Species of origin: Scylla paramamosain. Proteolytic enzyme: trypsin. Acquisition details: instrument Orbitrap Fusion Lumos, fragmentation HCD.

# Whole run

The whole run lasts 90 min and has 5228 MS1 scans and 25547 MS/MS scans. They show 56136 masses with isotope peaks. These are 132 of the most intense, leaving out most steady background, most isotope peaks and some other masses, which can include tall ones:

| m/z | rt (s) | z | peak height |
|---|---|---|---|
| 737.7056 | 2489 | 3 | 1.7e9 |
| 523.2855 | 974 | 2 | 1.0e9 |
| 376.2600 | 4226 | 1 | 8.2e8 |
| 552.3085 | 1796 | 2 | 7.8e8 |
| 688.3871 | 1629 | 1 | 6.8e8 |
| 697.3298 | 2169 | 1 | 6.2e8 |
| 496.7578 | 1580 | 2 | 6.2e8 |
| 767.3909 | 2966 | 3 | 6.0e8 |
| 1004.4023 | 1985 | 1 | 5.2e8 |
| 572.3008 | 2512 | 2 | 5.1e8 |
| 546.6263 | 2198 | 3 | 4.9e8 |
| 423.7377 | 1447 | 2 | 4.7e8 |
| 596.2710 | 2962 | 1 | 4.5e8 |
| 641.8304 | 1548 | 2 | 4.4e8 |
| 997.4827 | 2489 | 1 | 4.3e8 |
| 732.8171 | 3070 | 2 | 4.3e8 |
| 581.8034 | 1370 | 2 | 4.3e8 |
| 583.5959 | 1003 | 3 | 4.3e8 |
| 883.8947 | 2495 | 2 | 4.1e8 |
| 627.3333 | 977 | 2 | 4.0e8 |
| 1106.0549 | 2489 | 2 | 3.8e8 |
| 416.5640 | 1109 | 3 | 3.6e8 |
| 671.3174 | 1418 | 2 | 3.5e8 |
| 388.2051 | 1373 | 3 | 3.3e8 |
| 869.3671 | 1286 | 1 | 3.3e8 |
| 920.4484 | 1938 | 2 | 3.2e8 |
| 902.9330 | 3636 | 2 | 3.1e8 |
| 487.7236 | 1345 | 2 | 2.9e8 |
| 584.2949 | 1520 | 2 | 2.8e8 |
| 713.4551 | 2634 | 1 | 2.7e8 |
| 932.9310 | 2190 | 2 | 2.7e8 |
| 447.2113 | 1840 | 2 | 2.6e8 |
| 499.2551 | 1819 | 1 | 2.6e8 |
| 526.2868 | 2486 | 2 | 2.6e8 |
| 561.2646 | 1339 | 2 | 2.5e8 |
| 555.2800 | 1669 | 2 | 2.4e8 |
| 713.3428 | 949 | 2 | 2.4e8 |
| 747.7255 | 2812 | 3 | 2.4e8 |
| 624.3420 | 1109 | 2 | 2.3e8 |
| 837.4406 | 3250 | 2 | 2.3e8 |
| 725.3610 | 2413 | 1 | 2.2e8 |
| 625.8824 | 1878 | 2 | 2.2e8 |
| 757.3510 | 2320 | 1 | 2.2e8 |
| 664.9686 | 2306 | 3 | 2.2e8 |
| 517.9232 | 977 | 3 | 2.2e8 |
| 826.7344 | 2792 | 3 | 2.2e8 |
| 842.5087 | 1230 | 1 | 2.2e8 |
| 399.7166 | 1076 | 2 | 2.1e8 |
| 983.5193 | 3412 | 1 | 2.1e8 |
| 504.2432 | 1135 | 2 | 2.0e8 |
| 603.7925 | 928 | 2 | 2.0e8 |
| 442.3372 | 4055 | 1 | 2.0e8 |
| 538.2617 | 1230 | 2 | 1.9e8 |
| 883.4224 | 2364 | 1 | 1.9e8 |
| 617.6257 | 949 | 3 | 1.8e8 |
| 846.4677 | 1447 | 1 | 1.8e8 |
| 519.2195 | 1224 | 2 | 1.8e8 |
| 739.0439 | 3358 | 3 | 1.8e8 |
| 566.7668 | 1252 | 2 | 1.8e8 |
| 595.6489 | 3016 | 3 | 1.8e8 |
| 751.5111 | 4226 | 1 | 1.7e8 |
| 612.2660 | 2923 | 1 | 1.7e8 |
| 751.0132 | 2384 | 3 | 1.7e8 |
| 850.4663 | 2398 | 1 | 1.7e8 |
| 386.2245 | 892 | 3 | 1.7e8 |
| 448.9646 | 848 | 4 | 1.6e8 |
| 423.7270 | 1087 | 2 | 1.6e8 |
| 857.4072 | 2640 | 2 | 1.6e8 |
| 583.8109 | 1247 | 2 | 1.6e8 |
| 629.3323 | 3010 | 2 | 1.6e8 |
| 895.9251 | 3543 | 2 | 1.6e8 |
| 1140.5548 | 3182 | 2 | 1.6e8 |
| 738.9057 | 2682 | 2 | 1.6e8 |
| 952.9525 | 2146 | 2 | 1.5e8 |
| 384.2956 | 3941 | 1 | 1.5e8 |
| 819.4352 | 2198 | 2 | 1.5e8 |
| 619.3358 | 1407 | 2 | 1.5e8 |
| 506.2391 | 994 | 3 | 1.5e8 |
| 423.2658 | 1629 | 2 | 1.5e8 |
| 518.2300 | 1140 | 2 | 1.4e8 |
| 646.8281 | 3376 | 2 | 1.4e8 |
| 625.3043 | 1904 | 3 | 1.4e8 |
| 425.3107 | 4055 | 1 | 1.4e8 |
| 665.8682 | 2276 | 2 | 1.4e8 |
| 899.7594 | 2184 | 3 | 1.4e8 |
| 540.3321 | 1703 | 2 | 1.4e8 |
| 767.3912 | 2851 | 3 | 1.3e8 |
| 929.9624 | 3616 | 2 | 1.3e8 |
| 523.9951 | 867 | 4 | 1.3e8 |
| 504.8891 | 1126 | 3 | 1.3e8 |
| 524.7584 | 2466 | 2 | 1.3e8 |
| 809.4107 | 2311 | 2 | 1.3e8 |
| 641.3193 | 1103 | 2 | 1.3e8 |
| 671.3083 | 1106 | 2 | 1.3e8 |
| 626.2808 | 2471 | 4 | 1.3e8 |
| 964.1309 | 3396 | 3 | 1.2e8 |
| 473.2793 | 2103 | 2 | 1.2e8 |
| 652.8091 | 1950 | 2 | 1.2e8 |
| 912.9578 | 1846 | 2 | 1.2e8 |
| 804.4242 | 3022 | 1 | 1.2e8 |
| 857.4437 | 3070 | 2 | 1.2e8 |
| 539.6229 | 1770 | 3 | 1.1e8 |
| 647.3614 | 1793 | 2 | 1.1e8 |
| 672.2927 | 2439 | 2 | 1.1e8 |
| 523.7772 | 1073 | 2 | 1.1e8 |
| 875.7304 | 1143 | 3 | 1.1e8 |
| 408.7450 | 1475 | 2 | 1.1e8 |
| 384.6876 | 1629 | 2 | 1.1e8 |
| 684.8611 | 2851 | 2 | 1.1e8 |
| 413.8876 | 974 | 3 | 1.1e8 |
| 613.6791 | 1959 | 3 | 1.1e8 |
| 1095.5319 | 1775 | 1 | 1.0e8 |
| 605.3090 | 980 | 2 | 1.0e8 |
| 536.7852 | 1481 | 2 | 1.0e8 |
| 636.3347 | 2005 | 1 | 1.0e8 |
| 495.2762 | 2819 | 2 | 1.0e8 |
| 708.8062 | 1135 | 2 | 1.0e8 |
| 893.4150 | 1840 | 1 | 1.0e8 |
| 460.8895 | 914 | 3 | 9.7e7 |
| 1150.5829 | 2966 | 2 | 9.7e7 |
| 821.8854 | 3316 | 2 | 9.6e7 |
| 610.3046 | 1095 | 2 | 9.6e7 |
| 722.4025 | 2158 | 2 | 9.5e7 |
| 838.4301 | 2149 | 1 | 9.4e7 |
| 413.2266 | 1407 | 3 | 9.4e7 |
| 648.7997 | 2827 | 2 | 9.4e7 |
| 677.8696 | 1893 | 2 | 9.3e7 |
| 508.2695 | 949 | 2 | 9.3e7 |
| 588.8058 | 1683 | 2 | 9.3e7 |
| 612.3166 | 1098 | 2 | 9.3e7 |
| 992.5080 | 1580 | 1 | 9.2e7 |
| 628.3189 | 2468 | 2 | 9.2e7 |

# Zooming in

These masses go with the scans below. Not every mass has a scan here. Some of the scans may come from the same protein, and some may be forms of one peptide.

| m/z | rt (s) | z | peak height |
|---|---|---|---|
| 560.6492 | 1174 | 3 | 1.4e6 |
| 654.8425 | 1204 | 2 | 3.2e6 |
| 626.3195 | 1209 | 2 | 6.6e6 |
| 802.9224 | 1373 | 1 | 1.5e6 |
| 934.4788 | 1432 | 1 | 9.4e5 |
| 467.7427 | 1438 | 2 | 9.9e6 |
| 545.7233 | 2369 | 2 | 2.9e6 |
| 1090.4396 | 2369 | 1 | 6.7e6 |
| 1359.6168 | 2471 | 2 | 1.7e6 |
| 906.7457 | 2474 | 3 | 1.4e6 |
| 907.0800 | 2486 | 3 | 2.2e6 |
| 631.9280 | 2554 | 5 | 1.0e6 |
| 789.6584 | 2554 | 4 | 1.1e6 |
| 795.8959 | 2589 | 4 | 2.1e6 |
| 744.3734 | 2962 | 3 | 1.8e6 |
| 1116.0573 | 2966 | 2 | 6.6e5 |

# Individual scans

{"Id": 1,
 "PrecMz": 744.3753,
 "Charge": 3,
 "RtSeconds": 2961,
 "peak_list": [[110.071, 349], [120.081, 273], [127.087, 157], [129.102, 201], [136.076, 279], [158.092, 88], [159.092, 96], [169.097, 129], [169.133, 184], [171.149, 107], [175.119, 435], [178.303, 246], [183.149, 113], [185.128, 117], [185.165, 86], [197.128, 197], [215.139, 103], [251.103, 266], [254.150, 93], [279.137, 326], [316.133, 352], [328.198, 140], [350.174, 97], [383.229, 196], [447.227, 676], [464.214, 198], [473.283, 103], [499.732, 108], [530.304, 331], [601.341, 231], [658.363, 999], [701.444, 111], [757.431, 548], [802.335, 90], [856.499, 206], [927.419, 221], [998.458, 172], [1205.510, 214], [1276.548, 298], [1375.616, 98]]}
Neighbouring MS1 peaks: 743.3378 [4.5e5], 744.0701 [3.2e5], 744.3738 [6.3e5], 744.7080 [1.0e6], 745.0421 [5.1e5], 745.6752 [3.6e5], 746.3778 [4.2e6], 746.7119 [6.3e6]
Explained peaks: 175.119 (y1+ +R), 473.283 (y5+), 530.304 (y6+ +G), 601.341 (y7+ +A), 658.363 (y8+ +G), 757.431 (y9+ +V), 856.499 (y10+ +V), 927.419 (b8+), 464.214 (b8++), 1205.510 (b10+ +YD), 1276.548 (b11+ +A), 1375.616 (b12+ +V), 158.092 (y1-NH3+), 328.198 (y3-NH3+), 251.103 (a2+), 169.133 (internal-PV-CO), 197.128 (internal-PV), 110.071 (imm. H), 136.076 (imm. Y)
Sequence: DYPVVDHTYDAVVVGAGGAGLR, high
Protein: Succinate dehydrogenase [ubiquinone] flavoprotein subunit, mitochondrial (O3P69_009343, A0AAW0TBB0)

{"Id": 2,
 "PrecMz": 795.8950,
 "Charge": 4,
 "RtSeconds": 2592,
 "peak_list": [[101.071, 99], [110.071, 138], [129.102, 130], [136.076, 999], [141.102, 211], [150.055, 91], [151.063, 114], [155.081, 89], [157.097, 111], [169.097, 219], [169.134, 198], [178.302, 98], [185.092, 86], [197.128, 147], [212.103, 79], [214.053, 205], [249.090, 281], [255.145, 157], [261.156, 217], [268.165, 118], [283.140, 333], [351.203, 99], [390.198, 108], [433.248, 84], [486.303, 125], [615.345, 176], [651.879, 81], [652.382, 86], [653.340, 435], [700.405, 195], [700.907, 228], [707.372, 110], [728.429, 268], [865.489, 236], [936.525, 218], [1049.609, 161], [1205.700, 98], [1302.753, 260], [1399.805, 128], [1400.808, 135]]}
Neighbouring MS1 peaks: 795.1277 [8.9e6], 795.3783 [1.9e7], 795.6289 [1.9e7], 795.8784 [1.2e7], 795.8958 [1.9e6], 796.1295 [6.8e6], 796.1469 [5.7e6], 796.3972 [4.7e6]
Explained peaks: 486.303 (y4+), 615.345 (y5+ +E), 728.429 (y6+ +L), 865.489 (y7+ +H), 433.248 (y7++), 936.525 (y8+ +A), 1049.609 (y9+ +L), 1205.700 (y11+ +GV), 1302.753 (y12+ +P), 651.879 (y12++), 1399.805 (y13+ +P), 700.405 (y13++), 249.090 (b2+ +TM[+15.9949]), 255.145 (y2-NH3+), 185.092 (b2-CH4SO+), 129.102 (internal-GV-CO), 155.081 (internal-PG), 157.097 (internal-GV), 212.103 (internal-PN), 351.203 (internal-PPGV), 101.071 (imm. Q), 110.071 (imm. H), 136.076 (imm. Y), 652.382 (y12++ isotope), 700.907 (y13++ isotope), 1400.808 (y13+ isotope)
Sequence: TM[+15.9949]LDQQTDPNNKYDTPPGVLAHLETLPR, high
Protein: a variant or close relative of Cryptocyanin (O3P69_003805, A0AAW0UDB6)

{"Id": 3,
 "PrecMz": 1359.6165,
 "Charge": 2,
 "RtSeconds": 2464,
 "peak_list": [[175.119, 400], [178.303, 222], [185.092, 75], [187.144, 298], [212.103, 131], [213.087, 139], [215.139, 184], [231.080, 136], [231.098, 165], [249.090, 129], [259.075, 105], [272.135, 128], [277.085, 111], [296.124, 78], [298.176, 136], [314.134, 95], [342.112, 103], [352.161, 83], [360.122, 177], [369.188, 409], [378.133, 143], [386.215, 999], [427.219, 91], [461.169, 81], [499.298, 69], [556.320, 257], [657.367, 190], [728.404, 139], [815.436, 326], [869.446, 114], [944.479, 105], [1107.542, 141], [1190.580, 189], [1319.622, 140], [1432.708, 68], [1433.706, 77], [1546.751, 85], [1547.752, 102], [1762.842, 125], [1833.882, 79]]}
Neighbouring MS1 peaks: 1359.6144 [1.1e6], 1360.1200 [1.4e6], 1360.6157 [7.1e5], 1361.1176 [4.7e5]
Explained peaks: 175.119 (y1+ +R), 386.215 (y3+ +PN), 499.298 (y4+ +I), 556.320 (y5+ +G), 657.367 (y6+ +T), 728.404 (y7+ +A), 815.436 (y8+ +S), 944.479 (y9+ +E), 1107.542 (y10+ +Y), 215.139 (b2+ +TL), 272.135 (y2-NH3+), 369.188 (y3-NH3+), 1190.580 (y11-CH4SO+), 1319.622 (y12-CH4SO+), 1432.708 (y13-CH4SO+), 1546.751 (y14-CH4SO+), 298.176 (b3-H2O+), 427.219 (b4-H2O+), 187.144 (a2+), 212.103 (internal-PN), 213.087 (internal-TE-H2O), 231.080 (internal-M[+15.9949]T-H2O), 231.098 (internal-TE), 249.090 (internal-M[+15.9949]T), 259.075 (internal-EM[+15.9949]-H2O), 277.085 (internal-EM[+15.9949]), 360.122 (internal-TEM[+15.9949]-H2O), 378.133 (internal-TEM[+15.9949]), 1433.706 (y13-CH4SO+ isotope), 1547.752 (y14-CH4SO+ isotope)
Sequence: TLTEM[+15.9949]TEASQNLEM[+15.9949]YESATGIPNR, high
Protein: a variant or close relative of Cryptocyanin (O3P69_003805, A0AAW0UDB6)

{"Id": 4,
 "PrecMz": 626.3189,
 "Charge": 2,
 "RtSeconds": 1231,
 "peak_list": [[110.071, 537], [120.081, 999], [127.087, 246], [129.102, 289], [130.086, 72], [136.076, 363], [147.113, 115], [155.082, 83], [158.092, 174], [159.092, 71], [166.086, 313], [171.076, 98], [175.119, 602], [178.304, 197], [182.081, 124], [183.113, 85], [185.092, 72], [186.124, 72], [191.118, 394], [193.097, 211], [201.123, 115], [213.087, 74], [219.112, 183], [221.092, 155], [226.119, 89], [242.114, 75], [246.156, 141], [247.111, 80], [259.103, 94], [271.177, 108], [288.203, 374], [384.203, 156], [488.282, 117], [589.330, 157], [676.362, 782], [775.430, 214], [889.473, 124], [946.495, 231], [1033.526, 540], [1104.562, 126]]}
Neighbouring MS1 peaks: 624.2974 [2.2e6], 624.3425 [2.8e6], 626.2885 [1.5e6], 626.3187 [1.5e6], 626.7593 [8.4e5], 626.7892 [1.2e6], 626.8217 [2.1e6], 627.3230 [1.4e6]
Explained peaks: 175.119 (y1+ +R), 288.203 (y2+ +I), 488.282 (y4+ +AE), 589.330 (y5+ +T), 676.362 (y6+ +S), 775.430 (y7+ +V), 889.473 (y8+ +N), 946.495 (y9+ +G), 1033.526 (y10+ +S), 1104.562 (y11+ +A), 219.112 (b2+ +FA), 158.092 (y1-NH3+), 271.177 (y2-NH3+), 191.118 (a2+), 259.103 (internal-SGN), 120.081 (imm. F)
Sequence: FASGNVSTAEIR, very high
Protein: Succinate dehydrogenase [ubiquinone] flavoprotein subunit, mitochondrial (O3P69_009343, A0AAW0TBB0)

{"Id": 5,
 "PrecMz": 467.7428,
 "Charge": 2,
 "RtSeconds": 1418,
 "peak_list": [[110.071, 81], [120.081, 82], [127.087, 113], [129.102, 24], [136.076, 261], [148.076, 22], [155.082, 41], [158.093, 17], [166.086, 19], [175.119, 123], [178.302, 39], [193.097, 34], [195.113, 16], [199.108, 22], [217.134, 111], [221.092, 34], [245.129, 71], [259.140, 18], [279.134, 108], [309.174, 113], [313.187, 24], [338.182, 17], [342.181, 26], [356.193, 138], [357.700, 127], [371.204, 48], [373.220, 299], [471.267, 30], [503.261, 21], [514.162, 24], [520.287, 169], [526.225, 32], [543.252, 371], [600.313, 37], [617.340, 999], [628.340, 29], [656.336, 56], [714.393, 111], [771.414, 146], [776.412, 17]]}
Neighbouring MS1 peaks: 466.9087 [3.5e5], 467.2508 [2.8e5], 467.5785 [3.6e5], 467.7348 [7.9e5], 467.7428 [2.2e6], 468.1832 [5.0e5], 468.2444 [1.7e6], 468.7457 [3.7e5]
Explained peaks: 175.119 (y1+ +R), 373.220 (y3+ +PT), 520.287 (y4+ +F), 617.340 (y5+ +P), 309.174 (y5++), 714.393 (y6+ +P), 357.700 (y6++), 771.414 (y7+ +G), 221.092 (b2+ +YG), 158.093 (y1-NH3+), 259.140 (y2-NH3+), 356.193 (y3-NH3+), 503.261 (y4-NH3+), 600.313 (y5-NH3+), 193.097 (a2+), 127.087 (internal-GP-CO), 155.082 (internal-GP), 195.113 (internal-PP), 199.108 (internal-PT), 217.134 (internal-PF-CO), 245.129 (internal-PF), 342.181 (internal-PPF), 120.081 (imm. F), 136.076 (imm. Y)
Sequence: YGPPFPTR, very high
Protein: a variant or close relative of Cryptocyanin (O3P69_003805, A0AAW0UDB6)

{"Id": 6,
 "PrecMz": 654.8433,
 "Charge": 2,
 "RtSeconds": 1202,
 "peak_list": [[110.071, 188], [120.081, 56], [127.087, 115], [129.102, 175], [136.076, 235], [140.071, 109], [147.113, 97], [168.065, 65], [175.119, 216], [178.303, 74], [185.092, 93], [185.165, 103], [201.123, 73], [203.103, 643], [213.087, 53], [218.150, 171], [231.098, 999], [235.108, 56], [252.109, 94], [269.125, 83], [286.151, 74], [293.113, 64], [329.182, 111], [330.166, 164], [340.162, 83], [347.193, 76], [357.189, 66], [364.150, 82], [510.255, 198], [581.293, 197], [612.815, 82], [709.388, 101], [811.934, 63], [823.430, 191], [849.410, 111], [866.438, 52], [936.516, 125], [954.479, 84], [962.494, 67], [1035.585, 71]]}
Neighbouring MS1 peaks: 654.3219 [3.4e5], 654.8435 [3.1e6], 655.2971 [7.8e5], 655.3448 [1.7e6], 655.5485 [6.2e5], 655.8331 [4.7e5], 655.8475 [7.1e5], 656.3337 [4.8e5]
Explained peaks: no ion series assigned
Sequence: not identified

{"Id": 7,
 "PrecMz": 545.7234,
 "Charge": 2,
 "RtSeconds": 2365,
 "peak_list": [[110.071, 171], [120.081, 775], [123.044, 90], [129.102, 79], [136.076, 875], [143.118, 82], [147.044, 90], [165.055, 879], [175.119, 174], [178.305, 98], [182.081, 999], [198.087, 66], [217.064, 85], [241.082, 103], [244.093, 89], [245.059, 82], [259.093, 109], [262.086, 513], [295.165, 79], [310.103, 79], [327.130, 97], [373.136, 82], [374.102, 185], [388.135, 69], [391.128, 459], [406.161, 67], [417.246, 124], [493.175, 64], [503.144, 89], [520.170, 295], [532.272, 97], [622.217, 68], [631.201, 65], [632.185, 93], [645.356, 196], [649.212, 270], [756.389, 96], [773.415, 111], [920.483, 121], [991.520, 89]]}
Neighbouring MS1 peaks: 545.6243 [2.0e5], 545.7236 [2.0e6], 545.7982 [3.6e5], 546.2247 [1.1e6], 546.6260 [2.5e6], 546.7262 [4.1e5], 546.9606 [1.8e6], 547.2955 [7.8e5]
Explained peaks: 182.081 (y1+ +Y), 295.165 (y2+ +I), 262.086 (b2+ +M[+15.9949]N), 391.128 (b3+ +E), 520.170 (b4+ +E), 649.212 (b5+ +E), 198.087 (b2-CH4SO+), 245.059 (b2-NH3+), 327.130 (b3-CH4SO+), 374.102 (b3-NH3+), 503.144 (b4-NH3+), 631.201 (b5-H2O+), 632.185 (b5-NH3+), 241.082 (internal-EE-H2O), 244.093 (internal-NE), 259.093 (internal-EE), 373.136 (internal-NEE), 388.135 (internal-EEE), 406.161 (internal-EEF), 120.081 (imm. F), 136.076 (imm. Y)
Sequence: M[+15.9949]NEEEFIY, very high
Protein: a variant or close relative of Cryptocyanin (O3P69_003805, A0AAW0UDB6)

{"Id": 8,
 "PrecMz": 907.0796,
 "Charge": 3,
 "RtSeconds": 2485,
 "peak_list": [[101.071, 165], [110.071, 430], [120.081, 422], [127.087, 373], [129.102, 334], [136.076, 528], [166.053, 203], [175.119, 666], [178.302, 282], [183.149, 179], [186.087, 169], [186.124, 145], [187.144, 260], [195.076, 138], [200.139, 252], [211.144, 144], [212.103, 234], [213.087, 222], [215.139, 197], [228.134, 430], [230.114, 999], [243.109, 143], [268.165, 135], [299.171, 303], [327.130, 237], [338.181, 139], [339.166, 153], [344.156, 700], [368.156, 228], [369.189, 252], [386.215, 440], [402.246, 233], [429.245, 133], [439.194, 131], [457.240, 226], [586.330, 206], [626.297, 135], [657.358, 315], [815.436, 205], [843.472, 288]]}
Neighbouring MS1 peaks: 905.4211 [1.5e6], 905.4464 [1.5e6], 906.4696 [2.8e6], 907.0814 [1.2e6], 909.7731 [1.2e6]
Explained peaks: 175.119 (y1+ +R), 386.215 (y3+ +PN), 815.436 (y8+), 215.139 (b2+ +TL), 369.189 (y3-NH3+), 187.144 (a2+), 212.103 (internal-ATG-H2O), 230.114 (internal-ATG), 268.165 (internal-GIP), 101.071 (imm. Q), 136.076 (imm. Y)
Sequence: TLTEMTEATQN[+0.9840]LEM[+15.9949]YESATGIPNR selected as M+2, low; TLTEMTEATQ[+0.9840]NLEM[+15.9949]YESATGIPNR selected as M+2, very low
Protein: a variant or close relative of Cryptocyanin (O3P69_003805, A0AAW0UDB6), if the peptide is right

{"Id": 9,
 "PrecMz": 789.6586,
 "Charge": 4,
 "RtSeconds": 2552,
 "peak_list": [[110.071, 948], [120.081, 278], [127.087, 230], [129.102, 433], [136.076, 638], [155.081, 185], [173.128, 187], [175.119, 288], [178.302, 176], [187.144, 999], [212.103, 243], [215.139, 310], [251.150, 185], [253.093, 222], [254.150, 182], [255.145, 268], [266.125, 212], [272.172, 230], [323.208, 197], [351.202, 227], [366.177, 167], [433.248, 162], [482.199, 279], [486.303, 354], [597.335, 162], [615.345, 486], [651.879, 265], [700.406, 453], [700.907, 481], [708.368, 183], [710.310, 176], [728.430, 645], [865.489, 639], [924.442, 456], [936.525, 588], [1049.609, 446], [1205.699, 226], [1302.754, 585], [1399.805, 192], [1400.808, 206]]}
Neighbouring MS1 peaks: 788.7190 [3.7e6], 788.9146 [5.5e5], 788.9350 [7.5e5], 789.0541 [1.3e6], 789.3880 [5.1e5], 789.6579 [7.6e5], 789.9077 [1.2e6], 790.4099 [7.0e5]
Explained peaks: 175.119 (y1+ +R), 272.172 (y2+ +P), 486.303 (y4+ +TL), 615.345 (y5+ +E), 728.430 (y6+ +L), 865.489 (y7+ +H), 433.248 (y7++), 936.525 (y8+ +A), 1049.609 (y9+ +L), 1205.699 (y11+ +GV), 1302.754 (y12+ +P), 651.879 (y12++), 1399.805 (y13+ +P), 700.406 (y13++), 215.139 (b2+ +TI), 708.368 (b6+), 924.442 (b8+ +TD), 255.145 (y2-NH3+), 597.335 (y5-H2O+), 187.144 (a2+), 127.087 (internal-PG-CO), 155.081 (internal-PG), 212.103 (internal-PN), 251.150 (internal-HL), 253.093 (internal-DH), 254.150 (internal-PGV), 266.125 (internal-HQ), 351.202 (internal-PPGV), 366.177 (internal-LDH), 482.199 (internal-DHQT), 110.071 (imm. H), 136.076 (imm. Y), 700.907 (y13++ isotope), 1400.808 (y13+ isotope)
Sequence: TILDHQTDPNNKYDTPPGVLAHLETLPR, very high
Protein: a variant or close relative of Cryptocyanin (O3P69_003805, A0AAW0UDB6)

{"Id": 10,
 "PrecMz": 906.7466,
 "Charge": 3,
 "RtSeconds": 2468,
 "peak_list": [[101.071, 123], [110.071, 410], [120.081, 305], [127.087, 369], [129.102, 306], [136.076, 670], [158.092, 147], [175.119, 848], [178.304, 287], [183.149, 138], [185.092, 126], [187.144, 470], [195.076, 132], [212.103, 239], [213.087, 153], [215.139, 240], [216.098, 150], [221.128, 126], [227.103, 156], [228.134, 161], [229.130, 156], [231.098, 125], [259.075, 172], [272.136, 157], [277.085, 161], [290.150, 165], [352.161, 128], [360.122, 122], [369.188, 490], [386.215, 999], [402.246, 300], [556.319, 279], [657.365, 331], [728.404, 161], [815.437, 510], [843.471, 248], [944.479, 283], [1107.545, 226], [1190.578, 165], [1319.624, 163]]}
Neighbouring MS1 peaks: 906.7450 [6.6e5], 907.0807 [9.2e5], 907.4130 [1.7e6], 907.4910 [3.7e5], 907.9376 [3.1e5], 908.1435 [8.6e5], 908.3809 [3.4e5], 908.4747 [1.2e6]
The same neutral mass as scan 3, at another charge and at about the same time. Recurring here: scan 3's y1+, y3+, y5+, y6+, y7+, y8+, y9+ and y10+.
Explained peaks: 175.119 (y1+ +R), 386.215 (y3+ +PN), 556.319 (y5+ +GI), 657.365 (y6+ +T), 728.404 (y7+ +A), 815.437 (y8+ +S), 944.479 (y9+ +E), 1107.545 (y10+ +Y), 215.139 (b2+ +TL), 158.092 (y1-NH3+), 272.136 (y2-NH3+), 369.188 (y3-NH3+), 1190.578 (y11-CH4SO+), 1319.624 (y12-CH4SO+), 187.144 (a2+), 212.103 (internal-PN), 213.087 (internal-TE-H2O), 216.098 (internal-SQ), 228.134 (internal-NL), 231.098 (internal-TE), 259.075 (internal-EM[+15.9949]-H2O), 277.085 (internal-EM[+15.9949]), 101.071 (imm. Q), 136.076 (imm. Y)
Sequence: TLTEM[+15.9949]TEASQNLEM[+15.9949]YESATGIPNR, high
Protein: a variant or close relative of Cryptocyanin (O3P69_003805, A0AAW0UDB6)

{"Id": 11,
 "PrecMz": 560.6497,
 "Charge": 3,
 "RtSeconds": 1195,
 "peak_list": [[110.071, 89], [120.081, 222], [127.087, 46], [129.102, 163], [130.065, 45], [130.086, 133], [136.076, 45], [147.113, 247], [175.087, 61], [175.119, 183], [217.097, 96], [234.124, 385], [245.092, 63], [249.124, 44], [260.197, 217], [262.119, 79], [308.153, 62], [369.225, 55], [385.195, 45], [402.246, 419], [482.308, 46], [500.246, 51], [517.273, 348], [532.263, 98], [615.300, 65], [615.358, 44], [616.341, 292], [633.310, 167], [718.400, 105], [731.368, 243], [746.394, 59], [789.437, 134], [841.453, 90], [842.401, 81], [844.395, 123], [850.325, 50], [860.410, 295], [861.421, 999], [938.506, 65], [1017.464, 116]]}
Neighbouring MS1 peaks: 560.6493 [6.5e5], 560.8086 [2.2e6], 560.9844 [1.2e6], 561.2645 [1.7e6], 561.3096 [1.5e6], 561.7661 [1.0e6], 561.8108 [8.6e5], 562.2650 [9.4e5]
Explained peaks: 175.119 (y1+ +R), 615.358 (y5+), 841.453 (y7+ +PE), 938.506 (y8+ +P), 110.071 (imm. H)
Sequence: LQLHHLPPEQLAQR, moderate
Protein: Succinate dehydrogenase [ubiquinone] flavoprotein subunit, mitochondrial (O3P69_009343, A0AAW0TBB0), if the peptide is right

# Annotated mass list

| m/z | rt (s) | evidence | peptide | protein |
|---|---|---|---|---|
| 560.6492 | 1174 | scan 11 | LQLHHLPPEQLAQR (uncertain) | Succinate dehydrogenase [ubiquinone] flavoprotein subunit, mitochondrial (A0AAW0TBB0), if the peptide is right |
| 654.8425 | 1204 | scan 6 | not assigned | - |
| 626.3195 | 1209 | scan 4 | FASGNVSTAEIR | Succinate dehydrogenase [ubiquinone] flavoprotein subunit, mitochondrial (A0AAW0TBB0) |
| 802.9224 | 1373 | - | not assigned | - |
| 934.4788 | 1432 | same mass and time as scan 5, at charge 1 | YGPPFPTR | a variant or close relative of Cryptocyanin (A0AAW0UDB6) |
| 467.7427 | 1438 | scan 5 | YGPPFPTR | a variant or close relative of Cryptocyanin (A0AAW0UDB6) |
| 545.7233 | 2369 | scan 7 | M[+15.9949]NEEEFIY | a variant or close relative of Cryptocyanin (A0AAW0UDB6) |
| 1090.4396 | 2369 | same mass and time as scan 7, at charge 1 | M[+15.9949]NEEEFIY | a variant or close relative of Cryptocyanin (A0AAW0UDB6) |
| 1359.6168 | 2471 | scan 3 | TLTEM[+15.9949]TEASQNLEM[+15.9949]YESATGIPNR | a variant or close relative of Cryptocyanin (A0AAW0UDB6) |
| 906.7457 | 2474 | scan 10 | TLTEM[+15.9949]TEASQNLEM[+15.9949]YESATGIPNR | a variant or close relative of Cryptocyanin (A0AAW0UDB6) |
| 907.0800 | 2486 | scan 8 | TLTEMTEATQN[+0.9840]LEM[+15.9949]YESATGIPNR selected as M+2 (only a guess) | a variant or close relative of Cryptocyanin (A0AAW0UDB6), if the peptide is right |
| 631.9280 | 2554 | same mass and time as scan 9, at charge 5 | TILDHQTDPNNKYDTPPGVLAHLETLPR | a variant or close relative of Cryptocyanin (A0AAW0UDB6) |
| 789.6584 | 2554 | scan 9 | TILDHQTDPNNKYDTPPGVLAHLETLPR | a variant or close relative of Cryptocyanin (A0AAW0UDB6) |
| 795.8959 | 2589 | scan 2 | TM[+15.9949]LDQQTDPNNKYDTPPGVLAHLETLPR | a variant or close relative of Cryptocyanin (A0AAW0UDB6) |
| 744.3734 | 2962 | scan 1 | DYPVVDHTYDAVVVGAGGAGLR | Succinate dehydrogenase [ubiquinone] flavoprotein subunit, mitochondrial (A0AAW0TBB0) |
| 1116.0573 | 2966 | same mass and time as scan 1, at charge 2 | DYPVVDHTYDAVVVGAGGAGLR | Succinate dehydrogenase [ubiquinone] flavoprotein subunit, mitochondrial (A0AAW0TBB0) |

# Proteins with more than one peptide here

- Scans 1 and 4: 2 peptides of Succinate dehydrogenase [ubiquinone] flavoprotein subunit, mitochondrial (O3P69_009343, A0AAW0TBB0). These scans cover residues 57-78 and 504-515 of its 667 residues. Scan 11 may belong here too.
- Scans 2, 3, 5, 7, 9 and 10: 5 peptides of Cryptocyanin (O3P69_003805, A0AAW0UDB6) or of its close relatives. Scan 8 may belong here too.